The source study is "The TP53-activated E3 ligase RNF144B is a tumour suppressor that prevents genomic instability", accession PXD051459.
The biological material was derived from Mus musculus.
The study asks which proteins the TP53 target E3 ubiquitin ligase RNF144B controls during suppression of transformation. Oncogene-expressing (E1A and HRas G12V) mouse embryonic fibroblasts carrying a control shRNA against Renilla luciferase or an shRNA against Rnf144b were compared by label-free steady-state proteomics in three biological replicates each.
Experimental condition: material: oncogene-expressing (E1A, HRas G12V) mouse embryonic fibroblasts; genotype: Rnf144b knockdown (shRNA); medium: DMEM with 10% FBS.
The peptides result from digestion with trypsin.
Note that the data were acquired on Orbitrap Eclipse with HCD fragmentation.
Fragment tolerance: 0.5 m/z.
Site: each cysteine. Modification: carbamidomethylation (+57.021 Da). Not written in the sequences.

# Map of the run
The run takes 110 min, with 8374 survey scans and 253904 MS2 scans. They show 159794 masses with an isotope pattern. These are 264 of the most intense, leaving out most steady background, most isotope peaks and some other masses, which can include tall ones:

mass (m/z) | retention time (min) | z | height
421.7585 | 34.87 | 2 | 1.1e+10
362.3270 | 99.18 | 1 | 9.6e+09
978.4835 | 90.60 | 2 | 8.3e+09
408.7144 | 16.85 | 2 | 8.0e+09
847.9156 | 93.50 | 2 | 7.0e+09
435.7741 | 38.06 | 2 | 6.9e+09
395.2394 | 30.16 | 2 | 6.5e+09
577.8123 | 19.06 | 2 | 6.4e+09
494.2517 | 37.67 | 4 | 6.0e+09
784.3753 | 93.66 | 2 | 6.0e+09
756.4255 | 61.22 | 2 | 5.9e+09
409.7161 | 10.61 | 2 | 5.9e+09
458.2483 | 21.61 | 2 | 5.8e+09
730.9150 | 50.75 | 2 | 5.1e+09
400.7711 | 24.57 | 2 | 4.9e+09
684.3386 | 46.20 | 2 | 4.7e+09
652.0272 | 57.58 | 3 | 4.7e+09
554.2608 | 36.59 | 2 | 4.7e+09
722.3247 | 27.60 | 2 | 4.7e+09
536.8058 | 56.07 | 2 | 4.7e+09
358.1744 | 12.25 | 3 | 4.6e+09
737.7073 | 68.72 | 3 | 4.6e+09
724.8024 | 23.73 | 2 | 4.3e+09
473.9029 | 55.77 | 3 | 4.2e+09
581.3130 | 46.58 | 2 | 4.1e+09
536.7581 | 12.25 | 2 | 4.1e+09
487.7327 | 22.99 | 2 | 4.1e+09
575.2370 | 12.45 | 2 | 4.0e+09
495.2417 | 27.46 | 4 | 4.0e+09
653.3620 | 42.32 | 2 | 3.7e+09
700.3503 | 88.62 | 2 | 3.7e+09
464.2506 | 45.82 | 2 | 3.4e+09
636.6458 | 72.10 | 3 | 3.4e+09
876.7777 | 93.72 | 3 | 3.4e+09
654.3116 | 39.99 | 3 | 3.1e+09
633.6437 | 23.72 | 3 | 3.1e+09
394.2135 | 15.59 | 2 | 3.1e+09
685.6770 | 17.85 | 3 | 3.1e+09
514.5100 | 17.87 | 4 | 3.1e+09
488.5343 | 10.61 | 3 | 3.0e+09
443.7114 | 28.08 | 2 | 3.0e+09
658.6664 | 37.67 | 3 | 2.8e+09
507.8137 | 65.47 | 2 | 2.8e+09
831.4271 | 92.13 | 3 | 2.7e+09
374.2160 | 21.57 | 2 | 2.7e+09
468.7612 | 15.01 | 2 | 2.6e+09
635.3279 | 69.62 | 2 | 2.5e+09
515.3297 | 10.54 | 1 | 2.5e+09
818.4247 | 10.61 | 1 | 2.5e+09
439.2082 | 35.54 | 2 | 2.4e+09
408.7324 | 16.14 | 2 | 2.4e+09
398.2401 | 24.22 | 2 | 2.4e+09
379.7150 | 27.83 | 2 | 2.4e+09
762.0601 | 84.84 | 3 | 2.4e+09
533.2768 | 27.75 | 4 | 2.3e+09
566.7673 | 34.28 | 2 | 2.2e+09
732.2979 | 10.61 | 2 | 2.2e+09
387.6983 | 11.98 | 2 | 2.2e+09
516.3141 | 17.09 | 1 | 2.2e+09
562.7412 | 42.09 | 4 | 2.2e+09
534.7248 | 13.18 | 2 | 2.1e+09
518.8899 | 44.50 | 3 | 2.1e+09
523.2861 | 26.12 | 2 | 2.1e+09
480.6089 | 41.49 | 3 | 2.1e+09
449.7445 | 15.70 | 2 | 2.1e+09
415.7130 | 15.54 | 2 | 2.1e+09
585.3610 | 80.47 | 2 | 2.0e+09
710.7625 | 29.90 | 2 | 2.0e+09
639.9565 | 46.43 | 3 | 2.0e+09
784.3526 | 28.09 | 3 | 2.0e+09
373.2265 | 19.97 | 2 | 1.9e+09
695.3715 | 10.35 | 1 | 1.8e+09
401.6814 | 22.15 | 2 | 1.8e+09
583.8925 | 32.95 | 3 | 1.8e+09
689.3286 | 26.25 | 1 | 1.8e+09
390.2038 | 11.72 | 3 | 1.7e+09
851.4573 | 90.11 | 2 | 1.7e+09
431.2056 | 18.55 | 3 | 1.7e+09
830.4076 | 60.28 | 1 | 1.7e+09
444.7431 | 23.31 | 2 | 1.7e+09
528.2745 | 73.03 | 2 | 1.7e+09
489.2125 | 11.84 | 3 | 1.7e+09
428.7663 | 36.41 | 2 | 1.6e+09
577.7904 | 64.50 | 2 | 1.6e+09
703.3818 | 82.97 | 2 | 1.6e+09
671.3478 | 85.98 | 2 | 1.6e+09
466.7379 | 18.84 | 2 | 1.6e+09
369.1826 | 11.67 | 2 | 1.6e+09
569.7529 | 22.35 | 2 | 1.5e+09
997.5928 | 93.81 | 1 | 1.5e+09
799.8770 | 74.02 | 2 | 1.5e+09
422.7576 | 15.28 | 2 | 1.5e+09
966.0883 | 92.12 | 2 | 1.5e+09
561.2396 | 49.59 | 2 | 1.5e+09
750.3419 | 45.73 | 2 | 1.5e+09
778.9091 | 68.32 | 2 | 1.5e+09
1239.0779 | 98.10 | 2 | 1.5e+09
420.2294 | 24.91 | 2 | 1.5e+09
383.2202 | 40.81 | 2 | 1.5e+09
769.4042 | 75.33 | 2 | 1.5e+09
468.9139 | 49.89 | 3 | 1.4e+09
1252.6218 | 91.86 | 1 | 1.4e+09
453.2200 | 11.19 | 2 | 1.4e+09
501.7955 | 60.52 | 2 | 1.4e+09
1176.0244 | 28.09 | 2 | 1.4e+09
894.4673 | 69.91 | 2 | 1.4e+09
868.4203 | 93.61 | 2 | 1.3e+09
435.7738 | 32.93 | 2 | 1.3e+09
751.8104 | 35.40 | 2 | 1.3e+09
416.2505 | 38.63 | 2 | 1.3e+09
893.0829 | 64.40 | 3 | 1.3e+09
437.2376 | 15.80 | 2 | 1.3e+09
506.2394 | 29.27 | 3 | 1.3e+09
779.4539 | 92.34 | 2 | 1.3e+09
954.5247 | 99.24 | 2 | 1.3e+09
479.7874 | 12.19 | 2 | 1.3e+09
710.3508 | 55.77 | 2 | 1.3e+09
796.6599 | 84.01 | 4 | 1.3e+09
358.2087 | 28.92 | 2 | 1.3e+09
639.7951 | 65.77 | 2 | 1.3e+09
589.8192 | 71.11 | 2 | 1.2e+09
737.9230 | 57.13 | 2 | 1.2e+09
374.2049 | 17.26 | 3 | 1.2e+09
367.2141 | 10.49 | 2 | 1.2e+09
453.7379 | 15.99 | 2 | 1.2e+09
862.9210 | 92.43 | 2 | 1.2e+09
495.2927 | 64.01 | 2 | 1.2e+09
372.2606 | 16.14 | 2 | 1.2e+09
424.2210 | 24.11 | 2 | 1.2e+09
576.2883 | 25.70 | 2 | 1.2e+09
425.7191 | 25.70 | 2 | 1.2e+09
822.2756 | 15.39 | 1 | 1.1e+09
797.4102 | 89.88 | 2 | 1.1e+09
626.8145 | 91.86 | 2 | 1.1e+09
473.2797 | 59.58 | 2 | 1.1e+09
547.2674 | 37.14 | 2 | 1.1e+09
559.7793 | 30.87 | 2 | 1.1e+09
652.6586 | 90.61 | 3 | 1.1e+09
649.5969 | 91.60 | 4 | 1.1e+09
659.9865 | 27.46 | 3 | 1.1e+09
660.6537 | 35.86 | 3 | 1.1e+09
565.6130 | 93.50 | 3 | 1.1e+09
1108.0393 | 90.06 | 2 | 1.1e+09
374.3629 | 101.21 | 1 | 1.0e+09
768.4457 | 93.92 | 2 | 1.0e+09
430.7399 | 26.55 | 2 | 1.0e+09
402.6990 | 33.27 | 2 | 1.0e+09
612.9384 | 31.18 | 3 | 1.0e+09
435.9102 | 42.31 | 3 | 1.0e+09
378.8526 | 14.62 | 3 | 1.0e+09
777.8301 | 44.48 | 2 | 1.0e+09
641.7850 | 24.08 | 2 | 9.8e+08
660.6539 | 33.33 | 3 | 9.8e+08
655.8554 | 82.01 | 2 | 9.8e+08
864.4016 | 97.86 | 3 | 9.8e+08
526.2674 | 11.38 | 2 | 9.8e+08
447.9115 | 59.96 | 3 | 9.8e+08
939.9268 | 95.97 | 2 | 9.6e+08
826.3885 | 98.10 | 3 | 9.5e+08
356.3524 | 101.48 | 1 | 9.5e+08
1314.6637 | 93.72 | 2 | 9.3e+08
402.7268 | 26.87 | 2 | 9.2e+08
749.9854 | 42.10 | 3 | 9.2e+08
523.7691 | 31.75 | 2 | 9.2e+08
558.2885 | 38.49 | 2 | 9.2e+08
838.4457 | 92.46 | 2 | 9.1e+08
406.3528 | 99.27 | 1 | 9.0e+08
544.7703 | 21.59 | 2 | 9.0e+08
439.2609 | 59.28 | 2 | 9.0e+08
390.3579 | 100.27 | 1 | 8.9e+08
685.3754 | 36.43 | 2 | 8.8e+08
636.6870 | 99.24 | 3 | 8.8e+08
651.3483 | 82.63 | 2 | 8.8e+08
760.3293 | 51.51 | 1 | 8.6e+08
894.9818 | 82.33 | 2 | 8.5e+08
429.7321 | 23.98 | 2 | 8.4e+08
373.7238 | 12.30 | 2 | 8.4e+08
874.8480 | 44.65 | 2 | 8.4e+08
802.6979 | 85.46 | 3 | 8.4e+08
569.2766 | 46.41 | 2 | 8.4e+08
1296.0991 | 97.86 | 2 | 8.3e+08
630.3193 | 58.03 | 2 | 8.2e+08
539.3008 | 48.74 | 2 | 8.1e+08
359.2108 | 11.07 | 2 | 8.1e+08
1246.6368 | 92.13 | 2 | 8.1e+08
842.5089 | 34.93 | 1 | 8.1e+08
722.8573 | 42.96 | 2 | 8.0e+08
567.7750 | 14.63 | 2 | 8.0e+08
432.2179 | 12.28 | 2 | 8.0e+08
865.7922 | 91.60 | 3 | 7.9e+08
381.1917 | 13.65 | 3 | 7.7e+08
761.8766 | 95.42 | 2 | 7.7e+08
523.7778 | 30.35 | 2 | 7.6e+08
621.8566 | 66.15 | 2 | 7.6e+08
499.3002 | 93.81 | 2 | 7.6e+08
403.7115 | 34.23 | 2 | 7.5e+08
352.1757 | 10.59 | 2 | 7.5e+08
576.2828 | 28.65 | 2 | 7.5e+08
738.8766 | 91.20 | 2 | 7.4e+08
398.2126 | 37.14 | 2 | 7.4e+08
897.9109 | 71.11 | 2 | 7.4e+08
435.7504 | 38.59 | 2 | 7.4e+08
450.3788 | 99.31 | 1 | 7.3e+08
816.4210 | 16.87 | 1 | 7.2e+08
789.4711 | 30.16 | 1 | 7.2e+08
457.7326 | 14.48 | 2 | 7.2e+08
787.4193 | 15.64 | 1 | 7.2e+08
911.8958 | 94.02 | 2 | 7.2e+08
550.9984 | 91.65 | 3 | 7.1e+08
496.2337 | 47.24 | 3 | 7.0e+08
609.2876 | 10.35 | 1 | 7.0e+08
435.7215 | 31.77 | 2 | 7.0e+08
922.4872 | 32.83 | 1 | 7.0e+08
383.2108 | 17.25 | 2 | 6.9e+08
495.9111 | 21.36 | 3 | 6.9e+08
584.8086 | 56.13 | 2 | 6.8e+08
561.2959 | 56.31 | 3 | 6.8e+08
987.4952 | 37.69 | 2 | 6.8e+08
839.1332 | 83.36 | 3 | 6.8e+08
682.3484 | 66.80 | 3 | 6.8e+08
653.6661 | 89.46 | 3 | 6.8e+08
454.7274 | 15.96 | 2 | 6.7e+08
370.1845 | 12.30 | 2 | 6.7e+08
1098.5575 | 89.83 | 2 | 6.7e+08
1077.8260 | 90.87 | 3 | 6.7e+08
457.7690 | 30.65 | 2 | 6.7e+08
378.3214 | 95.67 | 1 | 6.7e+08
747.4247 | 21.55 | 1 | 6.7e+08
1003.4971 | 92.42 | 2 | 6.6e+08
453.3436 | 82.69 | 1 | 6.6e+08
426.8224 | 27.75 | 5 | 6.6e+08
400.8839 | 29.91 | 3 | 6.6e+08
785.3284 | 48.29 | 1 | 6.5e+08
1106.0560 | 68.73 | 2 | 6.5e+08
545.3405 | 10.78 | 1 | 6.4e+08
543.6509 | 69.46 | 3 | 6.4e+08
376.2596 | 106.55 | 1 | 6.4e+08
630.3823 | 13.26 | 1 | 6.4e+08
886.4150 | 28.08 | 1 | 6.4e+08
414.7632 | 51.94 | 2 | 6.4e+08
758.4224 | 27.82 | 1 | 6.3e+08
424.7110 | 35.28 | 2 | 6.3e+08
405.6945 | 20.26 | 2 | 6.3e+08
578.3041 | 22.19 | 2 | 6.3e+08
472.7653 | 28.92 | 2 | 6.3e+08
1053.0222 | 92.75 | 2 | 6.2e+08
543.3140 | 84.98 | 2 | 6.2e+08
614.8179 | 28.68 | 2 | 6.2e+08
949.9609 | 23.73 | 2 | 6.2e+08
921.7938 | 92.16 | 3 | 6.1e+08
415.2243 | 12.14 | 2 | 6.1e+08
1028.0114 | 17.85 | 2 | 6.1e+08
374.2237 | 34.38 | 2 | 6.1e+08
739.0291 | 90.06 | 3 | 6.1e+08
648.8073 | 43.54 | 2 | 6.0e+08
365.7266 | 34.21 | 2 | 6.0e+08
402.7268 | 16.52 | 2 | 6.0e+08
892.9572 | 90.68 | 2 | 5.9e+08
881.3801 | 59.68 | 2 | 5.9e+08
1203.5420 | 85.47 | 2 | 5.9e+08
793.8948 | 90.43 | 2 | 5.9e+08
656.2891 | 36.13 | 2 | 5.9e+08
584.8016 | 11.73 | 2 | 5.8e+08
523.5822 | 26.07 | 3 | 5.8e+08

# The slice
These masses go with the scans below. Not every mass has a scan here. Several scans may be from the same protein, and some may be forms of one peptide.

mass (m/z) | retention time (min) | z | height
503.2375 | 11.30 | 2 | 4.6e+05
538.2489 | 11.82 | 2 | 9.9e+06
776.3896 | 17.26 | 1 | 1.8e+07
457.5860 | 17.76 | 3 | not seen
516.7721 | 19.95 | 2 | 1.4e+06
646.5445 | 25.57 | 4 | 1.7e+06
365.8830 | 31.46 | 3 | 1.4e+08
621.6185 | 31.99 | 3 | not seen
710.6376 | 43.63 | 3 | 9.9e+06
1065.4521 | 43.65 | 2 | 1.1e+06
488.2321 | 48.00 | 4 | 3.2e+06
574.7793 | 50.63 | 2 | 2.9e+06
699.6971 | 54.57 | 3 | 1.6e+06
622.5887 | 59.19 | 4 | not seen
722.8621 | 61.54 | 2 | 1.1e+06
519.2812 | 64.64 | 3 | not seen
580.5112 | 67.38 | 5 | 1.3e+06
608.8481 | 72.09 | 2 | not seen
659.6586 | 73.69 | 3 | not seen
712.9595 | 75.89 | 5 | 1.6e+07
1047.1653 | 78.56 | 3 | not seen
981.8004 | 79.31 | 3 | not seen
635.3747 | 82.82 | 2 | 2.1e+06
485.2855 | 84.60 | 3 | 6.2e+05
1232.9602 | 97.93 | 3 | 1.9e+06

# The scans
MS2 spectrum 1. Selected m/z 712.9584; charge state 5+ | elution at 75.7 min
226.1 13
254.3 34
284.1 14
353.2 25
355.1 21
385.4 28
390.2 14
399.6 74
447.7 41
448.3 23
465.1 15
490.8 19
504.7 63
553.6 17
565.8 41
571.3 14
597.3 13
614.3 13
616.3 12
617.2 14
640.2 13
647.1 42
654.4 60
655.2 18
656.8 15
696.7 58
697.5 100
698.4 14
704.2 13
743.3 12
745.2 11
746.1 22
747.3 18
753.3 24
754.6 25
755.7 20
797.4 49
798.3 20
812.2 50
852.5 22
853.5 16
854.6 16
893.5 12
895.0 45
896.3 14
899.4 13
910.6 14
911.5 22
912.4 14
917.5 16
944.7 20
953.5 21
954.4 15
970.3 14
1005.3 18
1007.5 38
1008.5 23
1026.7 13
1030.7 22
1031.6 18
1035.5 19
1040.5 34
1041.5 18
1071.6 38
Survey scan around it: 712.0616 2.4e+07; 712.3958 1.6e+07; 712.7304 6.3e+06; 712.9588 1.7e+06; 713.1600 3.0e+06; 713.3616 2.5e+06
Candidate sequences:
* RPHDYQPLPGMSENPSVYVPGVVSTVVPDSAHK as its M+1 isotope (uncertain, 55%)
* RPHDYQPLPGMSEN[+0.9840]PSVYVPGVVSTVVPDSAHK (outside chance, 25%)
* RPHDYQ[+0.9840]PLPGMSENPSVYVPGVVSTVVPDSAHK (outside chance, 5%)
* none of these (outside chance, 15%)
Source protein: Splicing factor U2AF 65 kDa subunit (U2af2, P26369)
Ions assigned for the leading candidate: a2+ (226.1), b2+ (254.3), y2+ (284.1), y3+ (355.1), b6++ (399.6), b7++ (447.7), b8++ (504.7), b11++ or y19+++ (647.1), y6+ (654.4), y6+ isotope (655.2), y7+ (753.3), b6+ (797.4), b6+ isotope (798.3), b14++ (812.2), y8+ (852.5), b16-H2O++ (895.0), b17-H2O++ (944.7), y9+ (953.5), y9+ isotope (954.4), b8+ (1007.5), b8+ isotope (1008.5), y10+ (1040.5), y10+ isotope (1041.5)

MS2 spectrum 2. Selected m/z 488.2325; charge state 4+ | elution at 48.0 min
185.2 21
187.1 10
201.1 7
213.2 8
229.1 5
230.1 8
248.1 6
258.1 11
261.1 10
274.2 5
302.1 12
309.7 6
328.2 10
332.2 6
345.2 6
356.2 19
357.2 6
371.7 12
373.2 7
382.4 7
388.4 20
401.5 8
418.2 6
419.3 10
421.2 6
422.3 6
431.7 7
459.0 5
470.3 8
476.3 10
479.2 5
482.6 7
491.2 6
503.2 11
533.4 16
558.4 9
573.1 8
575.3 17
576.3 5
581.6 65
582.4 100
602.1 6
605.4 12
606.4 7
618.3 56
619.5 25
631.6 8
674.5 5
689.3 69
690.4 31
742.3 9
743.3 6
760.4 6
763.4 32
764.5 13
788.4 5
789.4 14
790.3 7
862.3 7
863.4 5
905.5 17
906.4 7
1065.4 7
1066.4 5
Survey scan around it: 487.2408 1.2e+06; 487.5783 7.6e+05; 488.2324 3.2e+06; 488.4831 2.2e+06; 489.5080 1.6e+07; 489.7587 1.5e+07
Candidate sequences:
* RAGAFDAVPCYHWSAGGK (secure, 99%)
Source protein: Monofunctional C1-tetrahydrofolate synthase, mitochondrial (Mthfd1l, Q3V3R1)
Ions assigned: y2-NH3+ (187.1), y3+ (261.1), b6++ (309.7), y4+ (332.2), b7++ (345.2), b4+ (356.2), b4+ isotope (357.2), y7++ (371.7), y10+++ (388.4), y5+ (419.3), b5+ (503.2), y9++ (533.4), y10++ (581.6), y6+ (605.4), y6+ isotope (606.4), b6+ (618.3), y11++ (631.6), b7+ (689.3), b7+ isotope (690.4), y7+ (742.3), y7+ isotope (743.3), a8+ (760.4), b8+ (788.4), y8+ (905.5), y8+ isotope (906.4), y9+ (1065.4), y9+ isotope (1066.4)

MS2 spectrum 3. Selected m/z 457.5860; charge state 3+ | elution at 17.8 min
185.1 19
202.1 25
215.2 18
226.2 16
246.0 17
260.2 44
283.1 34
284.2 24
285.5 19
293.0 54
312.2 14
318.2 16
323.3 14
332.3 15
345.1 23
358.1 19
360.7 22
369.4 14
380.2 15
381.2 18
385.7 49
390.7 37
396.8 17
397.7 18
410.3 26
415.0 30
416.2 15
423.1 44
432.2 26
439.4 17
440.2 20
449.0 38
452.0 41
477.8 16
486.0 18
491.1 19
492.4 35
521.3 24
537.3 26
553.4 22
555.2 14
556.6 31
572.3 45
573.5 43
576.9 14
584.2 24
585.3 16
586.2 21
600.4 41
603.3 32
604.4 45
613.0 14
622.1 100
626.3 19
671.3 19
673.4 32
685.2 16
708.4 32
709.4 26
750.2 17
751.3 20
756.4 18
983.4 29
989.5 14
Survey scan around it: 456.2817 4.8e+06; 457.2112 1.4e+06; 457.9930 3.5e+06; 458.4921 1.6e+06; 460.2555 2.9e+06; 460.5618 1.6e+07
Candidate sequences:
* KPGVSGHGVYELK (secure, 99%)
Source protein: E3 ubiquitin-protein ligase UBR1 (Ubr1, O70481)
Ions assigned: b2+ (226.2), y2+ (260.2), b3+ (283.1), b7-H2O++ (323.3), b7++ (332.3), b8++ (360.7), b9++ (410.3), y7++ (423.1), b11++ (556.6), b12++ or y12-H2O++ (613.0), y12++ (622.1), y6+ (708.4), y9+ (989.5)

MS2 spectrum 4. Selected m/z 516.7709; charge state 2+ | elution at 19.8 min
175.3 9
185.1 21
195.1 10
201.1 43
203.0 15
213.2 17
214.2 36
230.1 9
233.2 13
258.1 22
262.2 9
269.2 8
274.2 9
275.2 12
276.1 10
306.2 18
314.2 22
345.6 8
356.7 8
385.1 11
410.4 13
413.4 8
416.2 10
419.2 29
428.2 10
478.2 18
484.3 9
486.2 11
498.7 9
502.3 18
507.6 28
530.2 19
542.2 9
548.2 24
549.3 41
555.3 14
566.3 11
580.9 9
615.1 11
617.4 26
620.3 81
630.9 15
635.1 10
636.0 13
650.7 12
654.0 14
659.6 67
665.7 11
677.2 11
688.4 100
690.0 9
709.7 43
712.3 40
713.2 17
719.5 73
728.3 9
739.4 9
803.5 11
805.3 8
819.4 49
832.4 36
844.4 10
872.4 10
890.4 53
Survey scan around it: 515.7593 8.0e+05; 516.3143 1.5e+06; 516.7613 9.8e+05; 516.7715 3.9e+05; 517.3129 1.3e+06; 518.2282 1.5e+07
Candidate sequences:
* AEIVAASESR (secure, 99%)
Source protein: A-kinase anchor protein 9 (Akap9, Q70FJ1)
Ions assigned: b2+ (201.1), y2+ (262.2), y5++ (275.2), b3+ (314.2), b4+ (413.4), y4+ (478.2), b5+ (484.3), y5+ (549.3), b6+ (555.3), y6+ (620.3), y7+ (719.5), y8+ (832.4)

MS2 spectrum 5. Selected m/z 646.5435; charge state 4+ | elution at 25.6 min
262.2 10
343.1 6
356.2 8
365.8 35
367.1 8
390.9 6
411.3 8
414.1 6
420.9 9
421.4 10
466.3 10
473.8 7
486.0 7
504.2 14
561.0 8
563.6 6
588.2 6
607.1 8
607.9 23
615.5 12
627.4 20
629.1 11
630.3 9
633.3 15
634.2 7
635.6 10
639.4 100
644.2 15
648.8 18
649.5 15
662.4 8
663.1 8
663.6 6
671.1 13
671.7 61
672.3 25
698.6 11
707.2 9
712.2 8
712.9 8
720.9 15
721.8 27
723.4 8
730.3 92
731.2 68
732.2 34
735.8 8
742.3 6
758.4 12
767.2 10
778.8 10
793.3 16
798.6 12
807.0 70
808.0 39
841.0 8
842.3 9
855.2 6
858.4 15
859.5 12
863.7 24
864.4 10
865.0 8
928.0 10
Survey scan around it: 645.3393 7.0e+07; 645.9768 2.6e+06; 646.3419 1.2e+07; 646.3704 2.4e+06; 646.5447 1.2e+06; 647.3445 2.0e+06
Candidate sequences:
* DNHHQGSHGDGAQVN[+0.9840]GIQPEEISR (favoured, 70%)
* DN[+0.9840]HHQGSHGDGAQVNGIQPEEISR (outside chance, 10%)
* DNHHQ[+0.9840]GSHGDGAQVNGIQPEEISR (outside chance, 5%)
* none of these (outside chance, 15%)
Source protein: General vesicular transport factor p115 (Uso1, Q9Z1Z0)
Ions assigned for the leading candidate: y2+ (262.2), y6++ (365.8), b3+ (367.1), y4+ (504.2), b12++ (607.1), y5+ (633.3), y5+ isotope (634.2), b13++ (671.7), b14++ (720.9), y13++ (721.8), y6+ (730.3), b16++ (807.0), y7+ (858.4)

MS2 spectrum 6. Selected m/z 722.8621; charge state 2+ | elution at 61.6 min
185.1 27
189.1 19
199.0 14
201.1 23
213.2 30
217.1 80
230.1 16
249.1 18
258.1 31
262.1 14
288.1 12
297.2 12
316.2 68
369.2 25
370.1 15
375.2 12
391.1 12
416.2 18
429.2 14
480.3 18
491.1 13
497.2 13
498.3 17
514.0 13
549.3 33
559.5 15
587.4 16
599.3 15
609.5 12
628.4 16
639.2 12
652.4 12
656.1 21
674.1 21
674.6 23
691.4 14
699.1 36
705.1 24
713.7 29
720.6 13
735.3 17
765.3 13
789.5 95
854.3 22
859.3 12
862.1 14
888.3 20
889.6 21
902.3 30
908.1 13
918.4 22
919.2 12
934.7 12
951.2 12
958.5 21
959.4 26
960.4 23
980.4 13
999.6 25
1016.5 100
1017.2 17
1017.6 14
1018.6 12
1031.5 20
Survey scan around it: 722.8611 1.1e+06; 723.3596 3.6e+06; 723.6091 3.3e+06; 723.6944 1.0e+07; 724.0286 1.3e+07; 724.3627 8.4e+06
Candidate sequences:
* SEVLNIDSPDLDK (secure, 99%)
Source protein: tRNA wybutosine-synthesizing protein 5 (Tyw5, A2RSX7)
Ions assigned: a2+ (189.1), b2-H2O+ (199.0), b2+ (217.1), y2+ (262.1), a3+ (288.1), b3+ (316.2), y3+ (375.2), b4+ (429.2), y5+ (587.4), y7+ (789.5), y8+ (902.3), y9+ (1016.5)

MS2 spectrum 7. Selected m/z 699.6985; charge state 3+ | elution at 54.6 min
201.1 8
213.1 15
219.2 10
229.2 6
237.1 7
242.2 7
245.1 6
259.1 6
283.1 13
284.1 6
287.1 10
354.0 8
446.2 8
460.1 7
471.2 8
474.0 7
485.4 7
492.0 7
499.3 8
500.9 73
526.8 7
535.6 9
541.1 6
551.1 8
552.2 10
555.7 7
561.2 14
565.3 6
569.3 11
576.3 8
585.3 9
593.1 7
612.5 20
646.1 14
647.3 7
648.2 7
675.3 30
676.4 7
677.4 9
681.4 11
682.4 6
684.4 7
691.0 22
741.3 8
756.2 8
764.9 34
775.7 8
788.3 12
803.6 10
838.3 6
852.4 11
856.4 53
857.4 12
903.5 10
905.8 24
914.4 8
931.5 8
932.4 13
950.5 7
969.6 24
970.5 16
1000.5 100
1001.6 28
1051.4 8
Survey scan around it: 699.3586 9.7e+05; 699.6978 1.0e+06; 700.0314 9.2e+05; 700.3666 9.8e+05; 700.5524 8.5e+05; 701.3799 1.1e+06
Candidate sequences:
* KQELIEDLQPDISQNAQK (secure, 99%)
Source protein: Protein Hook homolog 1 (Hook1, Q8BIL5)
Ions assigned: a2+ (229.2), b8++ (485.4), b4+ (499.3), y9++ (500.9), b5+ or y11-H2O++ (612.5), y6+ (675.3), y6+ isotope (676.4), b6+ (741.3), y7+ (788.3), b7+ or y15++ (856.4), y8+ (903.5), b8+ (969.6), b8+ isotope (970.5), y9+ (1000.5), y9+ isotope (1001.6)

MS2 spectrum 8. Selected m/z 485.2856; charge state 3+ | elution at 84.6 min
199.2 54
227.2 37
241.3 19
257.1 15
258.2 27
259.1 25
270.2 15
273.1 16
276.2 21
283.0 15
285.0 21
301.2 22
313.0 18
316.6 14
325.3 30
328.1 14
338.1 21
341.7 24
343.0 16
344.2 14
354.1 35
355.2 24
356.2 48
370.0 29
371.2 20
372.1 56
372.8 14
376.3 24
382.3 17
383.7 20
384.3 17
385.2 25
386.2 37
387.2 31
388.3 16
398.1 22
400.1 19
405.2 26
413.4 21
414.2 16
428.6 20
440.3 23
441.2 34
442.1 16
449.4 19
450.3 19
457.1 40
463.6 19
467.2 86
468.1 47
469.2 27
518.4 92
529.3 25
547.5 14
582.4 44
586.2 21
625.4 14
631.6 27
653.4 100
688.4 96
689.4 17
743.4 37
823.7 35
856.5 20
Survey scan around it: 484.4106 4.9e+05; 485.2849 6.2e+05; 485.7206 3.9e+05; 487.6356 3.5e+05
Candidate sequences:
* AFHILALGLLEEK (secure, 99%)
Source protein: E3 ubiquitin-protein ligase UBR1 (Ubr1, O70481)
Ions assigned: y2-H2O+ (258.2), y2+ (276.2), b3-H2O+ (338.1), b3+ (356.2), b7++ (383.7), y3+ (405.2), y4+ (518.4), b5+ (582.4), y5+ (631.6), b6+ (653.4), y6+ (688.4), y6+ isotope (689.4), b8+ (823.7)

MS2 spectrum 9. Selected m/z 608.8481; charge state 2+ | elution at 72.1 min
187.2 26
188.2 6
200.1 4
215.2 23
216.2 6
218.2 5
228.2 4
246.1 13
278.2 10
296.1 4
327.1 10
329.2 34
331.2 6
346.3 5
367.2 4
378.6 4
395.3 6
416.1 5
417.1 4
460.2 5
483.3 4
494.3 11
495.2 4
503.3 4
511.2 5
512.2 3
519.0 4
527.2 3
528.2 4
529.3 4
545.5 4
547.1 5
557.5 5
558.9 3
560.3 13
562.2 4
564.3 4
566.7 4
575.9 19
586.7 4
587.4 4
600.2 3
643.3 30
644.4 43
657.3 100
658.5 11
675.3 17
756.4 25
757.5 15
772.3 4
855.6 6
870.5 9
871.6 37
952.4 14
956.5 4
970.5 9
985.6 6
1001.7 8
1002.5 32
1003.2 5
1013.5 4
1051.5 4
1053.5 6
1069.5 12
Candidate sequences:
* TLMNLGGLAVAR as its M+1 isotope (probable, 90%)
* FVIGIGGRAGNR (outside chance, 5%)
Ions assigned for the leading candidate: a2+ (187.2), b2+ (215.2), y2-H2O+ (228.2), y2+ (246.1), y3-H2O+ (327.1), b3+ (346.3), y4+ (416.1), b4+ (460.2), y5+ (529.3), y7+ (643.3), y8+ (756.4), y8+ isotope (757.5), y9+ (870.5), b9+ (871.6), b10-H2O+ (952.4), b10+ (970.5), y10+ (1001.7), a11+ (1013.5)

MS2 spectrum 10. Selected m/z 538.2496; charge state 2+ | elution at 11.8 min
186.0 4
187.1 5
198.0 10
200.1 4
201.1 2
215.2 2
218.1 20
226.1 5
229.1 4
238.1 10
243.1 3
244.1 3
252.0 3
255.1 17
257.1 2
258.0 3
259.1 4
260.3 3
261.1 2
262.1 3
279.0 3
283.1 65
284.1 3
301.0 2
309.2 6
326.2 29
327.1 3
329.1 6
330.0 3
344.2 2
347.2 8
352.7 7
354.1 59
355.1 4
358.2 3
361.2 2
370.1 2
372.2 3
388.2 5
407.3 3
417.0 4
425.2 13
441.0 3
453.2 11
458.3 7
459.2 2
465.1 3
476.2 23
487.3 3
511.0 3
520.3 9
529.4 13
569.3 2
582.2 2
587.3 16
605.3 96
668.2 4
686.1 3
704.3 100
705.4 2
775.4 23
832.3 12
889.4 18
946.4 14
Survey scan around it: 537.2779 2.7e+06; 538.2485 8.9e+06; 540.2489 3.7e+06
Candidate sequences:
* EGGGAVEEEAK (secure, 99%)
Source protein: SWI/SNF complex subunit SMARCC2 (Smarcc2, Q6PDG5)
Ions assigned: b2+ (187.1), y2-H2O+ (200.1), y2+ (218.1), b3-H2O+ (226.1), b3+ (244.1), b4-H2O+ (283.1), y3+ (347.2), y6++ (352.7), b5-H2O+ (354.1), b5-H2O+ isotope (355.1), b5+ (372.2), y7++ (388.2), b6-H2O+ (453.2), y4-H2O+ (458.3), y4+ (476.2), precursor-H2O++ (529.4), b7-H2O+ (582.2), y5-H2O+ (587.3), y5+ (605.3), y6+ (704.3), y6+ isotope (705.4), y7+ (775.4), y8+ (832.3), y9+ (889.4), y10+ (946.4)

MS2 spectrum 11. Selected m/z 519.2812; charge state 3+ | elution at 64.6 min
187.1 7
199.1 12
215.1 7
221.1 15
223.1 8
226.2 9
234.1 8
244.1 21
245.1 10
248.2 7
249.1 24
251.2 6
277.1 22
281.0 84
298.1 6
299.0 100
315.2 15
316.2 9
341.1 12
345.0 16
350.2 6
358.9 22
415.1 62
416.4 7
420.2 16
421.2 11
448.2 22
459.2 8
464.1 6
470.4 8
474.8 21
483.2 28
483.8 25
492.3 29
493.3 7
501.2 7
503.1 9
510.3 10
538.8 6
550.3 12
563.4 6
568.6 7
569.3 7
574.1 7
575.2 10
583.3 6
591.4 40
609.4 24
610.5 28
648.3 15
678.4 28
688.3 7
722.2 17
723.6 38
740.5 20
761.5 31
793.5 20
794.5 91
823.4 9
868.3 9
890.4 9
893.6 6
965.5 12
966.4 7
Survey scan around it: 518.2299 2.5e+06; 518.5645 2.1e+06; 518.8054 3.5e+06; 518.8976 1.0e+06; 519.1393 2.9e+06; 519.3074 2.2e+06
Candidate sequences:
* IHVAAVPQMDFISK (secure, 99%)
Source protein: tRNA wybutosine-synthesizing protein 5 (Tyw5, A2RSX7)
Ions assigned: a2+ (223.1), y2+ (234.1), b2+ (251.2), b7++ (345.0), b3+ (350.2), y8++ (483.2), b5+ (492.3), b5+ isotope (493.3), a6+ (563.4), y10++ (568.6), b6+ (591.4), y5+ (609.4), b7+ (688.3), y13++ (722.2), y6+ (740.5), y7+ (868.3), y8+ (965.5), y8+ isotope (966.4)

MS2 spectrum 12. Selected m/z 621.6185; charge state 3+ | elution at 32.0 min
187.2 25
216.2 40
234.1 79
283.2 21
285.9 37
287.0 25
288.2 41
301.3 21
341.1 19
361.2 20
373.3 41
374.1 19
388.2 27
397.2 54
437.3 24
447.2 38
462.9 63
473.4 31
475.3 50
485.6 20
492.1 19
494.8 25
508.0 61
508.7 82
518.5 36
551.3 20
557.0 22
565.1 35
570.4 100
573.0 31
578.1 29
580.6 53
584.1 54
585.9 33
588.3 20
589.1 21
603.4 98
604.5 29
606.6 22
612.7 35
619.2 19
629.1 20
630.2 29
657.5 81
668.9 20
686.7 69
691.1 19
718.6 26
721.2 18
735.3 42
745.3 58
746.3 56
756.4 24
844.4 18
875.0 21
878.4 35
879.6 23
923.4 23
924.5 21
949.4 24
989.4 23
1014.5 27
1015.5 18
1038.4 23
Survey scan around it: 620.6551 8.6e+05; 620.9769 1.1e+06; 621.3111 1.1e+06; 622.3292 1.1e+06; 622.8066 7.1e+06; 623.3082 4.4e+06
Candidate sequences:
* AQENYEGGEEVSPPQTK (probable, 90%)
Source protein: Ubiquitin carboxyl-terminal hydrolase 9X (Usp9x, P70398)
Ions assigned: y5++ (285.9), a3+ (301.3), y4+ (473.4), y9++ (508.0), y11++ (565.1), y5+ (570.4), b5-H2O+ (588.3), y6+ (657.5), b6+ (735.3), y7+ (756.4), y9+ (1014.5), y9+ isotope (1015.5)

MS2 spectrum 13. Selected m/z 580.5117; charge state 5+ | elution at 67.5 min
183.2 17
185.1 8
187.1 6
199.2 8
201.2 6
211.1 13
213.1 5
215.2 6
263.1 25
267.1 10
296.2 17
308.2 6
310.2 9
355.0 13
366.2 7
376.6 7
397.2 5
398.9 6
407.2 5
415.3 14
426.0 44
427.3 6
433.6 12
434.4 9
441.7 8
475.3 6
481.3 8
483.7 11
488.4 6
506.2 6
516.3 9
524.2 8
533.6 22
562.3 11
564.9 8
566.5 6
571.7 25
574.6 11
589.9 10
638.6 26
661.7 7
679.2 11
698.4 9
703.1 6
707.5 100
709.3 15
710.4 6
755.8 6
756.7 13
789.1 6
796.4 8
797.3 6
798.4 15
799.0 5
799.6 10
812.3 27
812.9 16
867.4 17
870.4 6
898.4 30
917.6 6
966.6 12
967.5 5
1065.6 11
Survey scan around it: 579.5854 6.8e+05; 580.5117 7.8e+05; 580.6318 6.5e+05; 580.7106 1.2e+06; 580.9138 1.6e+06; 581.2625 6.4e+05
Candidate sequences:
* GLHVVEFREECGPLPIVVASPHGALSK (secure, 99%)
Source protein: Small ribosomal subunit protein uS5m (Mrps5, Q99N87)
Ions assigned: b3+ (308.2), y8++ (398.9), b4+ (407.2), y13+++ (426.0), y9++ (434.4), y5+ (475.3), b5-H2O+ (488.4), b5+ (506.2), y11++ (533.6), y12++ or b10-H2O++ (589.9), y13++ (638.6), b11++ (679.2), b12++ (707.5), y7+ (709.3), y7+ isotope (710.4), y8+ (796.4), b14++ (812.3), y9+ (867.4), b16++ (917.6), y10+ (966.6), y10+ isotope (967.5), y11+ (1065.6)

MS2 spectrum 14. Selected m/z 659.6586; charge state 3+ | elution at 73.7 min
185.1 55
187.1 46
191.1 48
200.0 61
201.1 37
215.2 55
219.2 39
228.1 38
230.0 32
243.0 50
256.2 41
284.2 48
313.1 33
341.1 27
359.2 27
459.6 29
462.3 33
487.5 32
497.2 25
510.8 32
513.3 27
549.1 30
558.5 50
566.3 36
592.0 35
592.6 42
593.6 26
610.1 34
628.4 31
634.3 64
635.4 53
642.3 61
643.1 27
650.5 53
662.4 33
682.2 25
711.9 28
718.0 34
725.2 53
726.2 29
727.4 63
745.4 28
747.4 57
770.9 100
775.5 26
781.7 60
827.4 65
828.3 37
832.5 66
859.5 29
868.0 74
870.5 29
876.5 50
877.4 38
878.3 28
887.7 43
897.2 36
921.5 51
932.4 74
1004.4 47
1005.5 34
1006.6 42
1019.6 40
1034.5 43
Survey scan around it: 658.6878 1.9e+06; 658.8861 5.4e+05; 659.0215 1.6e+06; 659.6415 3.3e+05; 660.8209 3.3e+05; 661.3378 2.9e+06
Candidate sequences: no peptide assigned

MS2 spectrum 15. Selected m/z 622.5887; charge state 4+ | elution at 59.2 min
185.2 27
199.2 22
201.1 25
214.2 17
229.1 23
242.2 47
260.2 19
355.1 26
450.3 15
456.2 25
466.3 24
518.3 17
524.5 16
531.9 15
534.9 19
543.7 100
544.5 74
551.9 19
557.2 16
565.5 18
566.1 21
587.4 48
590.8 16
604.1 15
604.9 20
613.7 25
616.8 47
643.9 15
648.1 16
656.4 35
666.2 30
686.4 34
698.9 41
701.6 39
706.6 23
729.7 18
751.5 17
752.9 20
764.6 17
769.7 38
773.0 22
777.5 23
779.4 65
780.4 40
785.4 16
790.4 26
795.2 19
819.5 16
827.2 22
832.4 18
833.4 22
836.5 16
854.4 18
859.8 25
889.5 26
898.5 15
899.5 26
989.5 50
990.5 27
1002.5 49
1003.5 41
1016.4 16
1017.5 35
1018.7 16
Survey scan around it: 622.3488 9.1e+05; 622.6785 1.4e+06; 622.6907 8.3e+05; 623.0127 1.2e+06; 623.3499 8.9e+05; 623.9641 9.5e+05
Candidate sequences:
* RNLPAHGGQNQLDTSEISLPVLK (secure, 99%)
Source protein: PAS domain-containing serine/threonine-protein kinase (Pask, Q8CEE6)
Ions assigned: y2-H2O+ (242.2), y2+ (260.2), y4+ (456.2), b9++ (466.3), b11++ (587.4), b12++ (643.9), y6+ (656.4), b13++ (701.6), y7+ (769.7), y14++ (779.4), b8-H2O+ (785.4), b16++ (859.8), y8+ (898.5), b19++ (1016.4)

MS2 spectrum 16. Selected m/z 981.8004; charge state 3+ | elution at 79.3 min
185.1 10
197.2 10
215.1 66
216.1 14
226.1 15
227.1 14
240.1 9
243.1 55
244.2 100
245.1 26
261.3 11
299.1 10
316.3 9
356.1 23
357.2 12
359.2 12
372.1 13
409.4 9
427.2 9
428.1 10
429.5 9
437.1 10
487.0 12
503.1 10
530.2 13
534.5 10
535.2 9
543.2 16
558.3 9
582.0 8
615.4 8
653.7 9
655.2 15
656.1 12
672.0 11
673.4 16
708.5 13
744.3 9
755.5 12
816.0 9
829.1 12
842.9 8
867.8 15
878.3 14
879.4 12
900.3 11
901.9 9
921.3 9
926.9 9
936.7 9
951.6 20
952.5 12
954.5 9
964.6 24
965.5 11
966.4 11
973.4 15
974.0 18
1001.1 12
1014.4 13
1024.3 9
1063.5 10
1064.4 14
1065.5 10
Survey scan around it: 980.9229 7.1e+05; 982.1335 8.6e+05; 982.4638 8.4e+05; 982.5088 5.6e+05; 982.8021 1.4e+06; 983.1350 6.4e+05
Candidate sequences:
* LEEDADSPSCFEEKPEEPVVLALDPK (secure, 99%)
Source protein: Activity-dependent neuroprotector homeobox protein (Adnp, Q9Z103)
Ions assigned: a2+ (215.1), b2+ (243.1), y2+ (244.2), y3+ (359.2), b3+ (372.1), y5+ (543.2), b5+ (558.3), b6-H2O+ (655.2), b6+ (673.4), y7+ or b13++ (755.5), b15++ (867.8), y9+ (951.6), y9+ isotope (952.5)

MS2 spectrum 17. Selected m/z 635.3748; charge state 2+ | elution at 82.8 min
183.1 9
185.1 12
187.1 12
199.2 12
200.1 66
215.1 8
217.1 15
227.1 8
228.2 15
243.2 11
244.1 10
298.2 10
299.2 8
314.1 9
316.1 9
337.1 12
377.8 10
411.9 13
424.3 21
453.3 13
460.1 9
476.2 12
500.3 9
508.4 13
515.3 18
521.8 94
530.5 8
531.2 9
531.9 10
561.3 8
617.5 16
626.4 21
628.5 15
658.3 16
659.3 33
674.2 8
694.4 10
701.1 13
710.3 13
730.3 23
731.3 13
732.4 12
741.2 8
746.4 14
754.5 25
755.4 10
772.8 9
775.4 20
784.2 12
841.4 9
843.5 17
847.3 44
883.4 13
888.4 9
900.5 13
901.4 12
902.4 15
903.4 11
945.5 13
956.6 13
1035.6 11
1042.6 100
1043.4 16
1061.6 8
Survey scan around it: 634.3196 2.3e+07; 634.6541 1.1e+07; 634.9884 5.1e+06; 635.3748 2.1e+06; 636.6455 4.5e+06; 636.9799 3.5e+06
Candidate sequences:
* SEVWRPKVIR (uncertain, 45%)
* none of these (uncertain, 55%)
Source protein: Methylmalonic aciduria type A homolog, mitochondrial (Mmaa, Q8C7H1), if the peptide is right
Ions assigned: b2-H2O+ (199.2), b2+ (217.1), b3-H2O+ (298.2), b3+ (316.1), y4+ (515.3), precursor-H2O++ (626.4), b5+ (658.3), b7+ (883.4)

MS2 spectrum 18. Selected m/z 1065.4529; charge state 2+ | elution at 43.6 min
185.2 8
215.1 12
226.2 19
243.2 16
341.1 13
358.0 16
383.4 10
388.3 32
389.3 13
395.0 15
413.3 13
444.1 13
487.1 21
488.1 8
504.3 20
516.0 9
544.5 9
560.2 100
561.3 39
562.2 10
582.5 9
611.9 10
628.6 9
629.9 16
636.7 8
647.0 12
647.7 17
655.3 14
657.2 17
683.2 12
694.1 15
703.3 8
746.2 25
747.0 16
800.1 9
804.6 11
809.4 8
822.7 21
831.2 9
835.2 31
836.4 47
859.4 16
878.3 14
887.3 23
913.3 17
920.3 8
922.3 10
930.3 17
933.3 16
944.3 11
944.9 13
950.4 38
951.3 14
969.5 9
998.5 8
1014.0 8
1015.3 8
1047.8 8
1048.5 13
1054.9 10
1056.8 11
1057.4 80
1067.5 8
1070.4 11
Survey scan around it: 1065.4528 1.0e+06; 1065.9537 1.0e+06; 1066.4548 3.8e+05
Candidate sequences:
* NQDECVIALHDCN[+0.9840]GDVNR (probable, 90%)
* NQDECVIALHDCNGDVN[+0.9840]R (outside chance, 5%)
Source protein: Ubiquitin-associated protein 2-like (Ubap2l, Q80X50)
Ions assigned for the leading candidate: a2+ (215.1), b2+ (243.2), b3-NH3+ (341.1), b3+ (358.0), y3+ (388.3), b4+ (487.1), b4+ isotope (488.1), y9++ (544.5), y5+ (560.2), y5+ isotope (561.3), y11++ (636.7), b5+ (647.0), y6-H2O+ (657.2), b6+ (746.2), y7+ (835.2), b7+ (859.4), b8-NH3+ (913.3), b8+ (930.3), y8-NH3+ (933.3), y8+ (950.4), y8+ isotope (951.3), a9+ (1015.3), precursor-NH3++ (1057.4), y9-NH3+ (1070.4)

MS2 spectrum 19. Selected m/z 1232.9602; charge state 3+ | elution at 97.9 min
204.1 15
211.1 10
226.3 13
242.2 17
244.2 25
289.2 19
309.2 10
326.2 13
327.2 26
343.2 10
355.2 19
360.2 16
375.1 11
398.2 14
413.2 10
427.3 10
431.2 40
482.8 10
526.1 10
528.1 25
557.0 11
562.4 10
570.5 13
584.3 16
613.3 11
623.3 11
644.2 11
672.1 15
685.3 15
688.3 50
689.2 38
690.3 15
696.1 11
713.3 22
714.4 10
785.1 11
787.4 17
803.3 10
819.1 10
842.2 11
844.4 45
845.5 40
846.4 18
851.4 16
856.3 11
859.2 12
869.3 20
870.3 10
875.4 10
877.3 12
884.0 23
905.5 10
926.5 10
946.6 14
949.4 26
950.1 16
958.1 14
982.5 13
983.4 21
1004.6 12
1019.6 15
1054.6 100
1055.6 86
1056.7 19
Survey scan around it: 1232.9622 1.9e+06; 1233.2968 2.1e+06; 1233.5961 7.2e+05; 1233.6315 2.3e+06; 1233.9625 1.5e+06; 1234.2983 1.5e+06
Candidate sequences:
* GLDYYTGVIYEAVLLQMPTQAGEEPLGVGSIAAGGR as its M+1 isotope (probable, 90%)
Source protein: Histidine--tRNA ligase, cytoplasmic (Hars1, Q61035)
Ions assigned: y3+ (289.2), y4-NH3+ (343.2), y4+ (360.2), y5-H2O+ (413.2), y5+ (431.2), y7-H2O+ (613.3), a6+ or y15++ (685.3), y8+ (688.3), b6+ (713.3), b6+ isotope (714.4), y9+ (787.4), y10+ (844.4), b8-H2O+ (851.4), b8+ (869.3), b8+ isotope (870.3), y19++ (884.0), y20++ (949.4), b9+ (982.5), y12+ (1054.6)

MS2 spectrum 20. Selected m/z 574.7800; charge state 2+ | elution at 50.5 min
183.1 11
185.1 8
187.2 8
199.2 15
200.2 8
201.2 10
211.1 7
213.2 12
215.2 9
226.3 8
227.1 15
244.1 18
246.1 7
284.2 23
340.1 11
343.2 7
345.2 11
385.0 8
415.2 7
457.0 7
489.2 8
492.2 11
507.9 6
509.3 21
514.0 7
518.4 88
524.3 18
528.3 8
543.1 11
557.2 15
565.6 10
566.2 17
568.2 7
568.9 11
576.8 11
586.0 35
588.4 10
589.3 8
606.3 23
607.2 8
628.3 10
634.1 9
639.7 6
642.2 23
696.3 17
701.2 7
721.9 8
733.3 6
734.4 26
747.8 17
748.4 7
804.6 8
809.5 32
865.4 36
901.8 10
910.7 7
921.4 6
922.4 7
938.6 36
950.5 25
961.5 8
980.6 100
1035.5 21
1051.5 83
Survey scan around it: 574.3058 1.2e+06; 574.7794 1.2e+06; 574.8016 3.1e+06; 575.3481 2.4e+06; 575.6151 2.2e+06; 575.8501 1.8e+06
Candidate sequences:
* PADMQNFGLR (secure, 99%)
Source protein: SWI/SNF complex subunit SMARCC2 (Smarcc2, Q6PDG5)
Ions assigned: b3+ (284.2), y3+ (345.2), b4+ (415.2), y4+ (492.2), b5+ (543.1), precursor-H2O++ (565.6), y5+ (606.3), y5+ isotope (607.2), y6+ (734.4), y7+ (865.4), y8+ (980.6), y9+ (1051.5)

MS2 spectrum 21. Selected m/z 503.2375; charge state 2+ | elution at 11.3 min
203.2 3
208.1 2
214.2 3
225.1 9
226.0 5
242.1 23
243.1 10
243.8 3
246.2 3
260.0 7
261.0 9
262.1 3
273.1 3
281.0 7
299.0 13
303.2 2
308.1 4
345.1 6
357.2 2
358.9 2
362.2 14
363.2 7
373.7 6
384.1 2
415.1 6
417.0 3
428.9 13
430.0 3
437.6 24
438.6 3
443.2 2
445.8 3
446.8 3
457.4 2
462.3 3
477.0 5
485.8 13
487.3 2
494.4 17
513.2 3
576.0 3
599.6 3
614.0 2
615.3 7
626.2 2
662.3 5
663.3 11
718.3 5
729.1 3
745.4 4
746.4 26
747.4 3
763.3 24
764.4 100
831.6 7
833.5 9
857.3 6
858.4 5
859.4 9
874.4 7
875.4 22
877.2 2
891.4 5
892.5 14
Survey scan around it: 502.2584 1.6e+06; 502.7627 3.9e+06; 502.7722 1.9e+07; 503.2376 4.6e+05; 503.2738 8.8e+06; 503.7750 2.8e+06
Candidate sequences:
* TASPCQDVK (probable, 95%)
Source protein: Protein Hook homolog 1 (Hook1, Q8BIL5)
Ions assigned: b3-H2O+ (242.1), y2+ (246.2), b3+ (260.0), b4+ (357.2), precursor-H2O++ (494.4), y6+ (746.4), y6+ isotope (747.4), y7+ (833.5), b8+ (859.4)

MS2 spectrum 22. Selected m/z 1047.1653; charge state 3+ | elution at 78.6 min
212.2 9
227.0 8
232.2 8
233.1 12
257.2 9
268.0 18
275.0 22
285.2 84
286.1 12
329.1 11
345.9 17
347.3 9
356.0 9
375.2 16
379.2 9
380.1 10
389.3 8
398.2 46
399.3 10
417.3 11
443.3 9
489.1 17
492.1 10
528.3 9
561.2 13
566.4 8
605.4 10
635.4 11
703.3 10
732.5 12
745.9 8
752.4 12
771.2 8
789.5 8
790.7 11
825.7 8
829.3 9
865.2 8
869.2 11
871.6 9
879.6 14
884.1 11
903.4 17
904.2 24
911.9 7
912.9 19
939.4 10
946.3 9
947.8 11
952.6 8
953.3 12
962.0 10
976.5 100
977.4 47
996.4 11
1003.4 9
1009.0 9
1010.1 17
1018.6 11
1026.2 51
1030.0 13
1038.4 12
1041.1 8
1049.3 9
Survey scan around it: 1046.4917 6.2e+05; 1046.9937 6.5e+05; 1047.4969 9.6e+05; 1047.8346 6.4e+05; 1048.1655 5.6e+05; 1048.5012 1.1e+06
Candidate sequences:
* FHIYN[+0.9840]GTRPCESVSSSVQLPEDELFAR (secure, 98%)
Source protein: Ubiquitin carboxyl-terminal hydrolase 9X (Usp9x, P70398)
Ions assigned: a2+ (257.2), b2+ (285.2), y3-H2O+ (375.2), b3+ (398.2), b3+ isotope (399.3), b4+ (561.2), y5+ (635.4), b12++ (732.5), y13++ (745.9), y14++ (789.5), b14++ (825.7), b15++ (869.2), y7+ (879.6), b16-H2O++ (903.4), b17++ (962.0), y8+ (976.5), y8+ isotope (977.4), b18++ (1026.2), precursor-H2O+++ (1041.1)

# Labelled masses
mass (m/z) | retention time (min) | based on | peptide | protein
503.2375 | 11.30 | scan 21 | TASPCQDVK | Hook1
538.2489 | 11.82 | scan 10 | EGGGAVEEEAK | Smarcc2
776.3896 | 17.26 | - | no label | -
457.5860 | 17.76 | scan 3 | KPGVSGHGVYELK | Ubr1
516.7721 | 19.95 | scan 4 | AEIVAASESR | Akap9
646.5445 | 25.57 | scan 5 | DNHHQGSHGDGAQVN[+0.9840]GIQPEEISR (site uncertain) | Uso1
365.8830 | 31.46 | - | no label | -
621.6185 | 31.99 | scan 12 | AQENYEGGEEVSPPQTK | Usp9x
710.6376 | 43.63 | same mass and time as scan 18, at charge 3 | NQDECVIALHDCN[+0.9840]GDVNR (site uncertain) | Ubap2l
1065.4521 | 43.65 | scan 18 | NQDECVIALHDCN[+0.9840]GDVNR (site uncertain) | Ubap2l
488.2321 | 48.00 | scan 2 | RAGAFDAVPCYHWSAGGK | Mthfd1l
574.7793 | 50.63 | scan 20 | PADMQNFGLR | Smarcc2
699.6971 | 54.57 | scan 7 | KQELIEDLQPDISQNAQK | Hook1
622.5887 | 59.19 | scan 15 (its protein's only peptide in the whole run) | RNLPAHGGQNQLDTSEISLPVLK | Pask (rests on one peptide)
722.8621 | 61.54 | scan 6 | SEVLNIDSPDLDK | Tyw5
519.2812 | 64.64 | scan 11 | IHVAAVPQMDFISK | Tyw5
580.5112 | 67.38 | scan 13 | GLHVVEFREECGPLPIVVASPHGALSK | Mrps5
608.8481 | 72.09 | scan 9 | TLMNLGGLAVAR as its M+1 isotope | -
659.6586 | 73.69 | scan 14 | no label | -
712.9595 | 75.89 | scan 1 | RPHDYQPLPGMSENPSVYVPGVVSTVVPDSAHK as its M+1 isotope (modification uncertain) | U2af2
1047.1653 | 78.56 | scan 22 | FHIYN[+0.9840]GTRPCESVSSSVQLPEDELFAR | Usp9x
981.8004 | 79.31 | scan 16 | LEEDADSPSCFEEKPEEPVVLALDPK | Adnp
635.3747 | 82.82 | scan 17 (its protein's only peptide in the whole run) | SEVWRPKVIR (only a guess) | Mmaa, if the peptide is right (rests on one peptide)
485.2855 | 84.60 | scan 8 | AFHILALGLLEEK | Ubr1
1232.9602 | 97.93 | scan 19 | GLDYYTGVIYEAVLLQMPTQAGEEPLGVGSIAAGGR as its M+1 isotope | Hars1

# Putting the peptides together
- Scans 3 and 8: 2 peptides of E3 ubiquitin-protein ligase UBR1 (Ubr1, O70481). These scans cover residues 812-824 and 914-926 of its 1757 residues.
- Scans 6 and 11: 2 peptides of tRNA wybutosine-synthesizing protein 5 (Tyw5, A2RSX7). These scans cover residues 60-73 and 195-207 of its 315 residues.
- Scans 7 and 21: 2 peptides of Protein Hook homolog 1 (Hook1, Q8BIL5). These scans cover residues 27-35 and 567-584 of its 728 residues.
- Scans 10 and 20: 2 peptides of SWI/SNF complex subunit SMARCC2 (Smarcc2, Q6PDG5). These scans cover residues 569-578 and 777-787 of its 1213 residues.
- Scans 12 and 22: 2 peptides of Ubiquitin carboxyl-terminal hydrolase 9X (Usp9x, P70398). These scans cover residues 184-210 and 2536-2552 of its 2559 residues.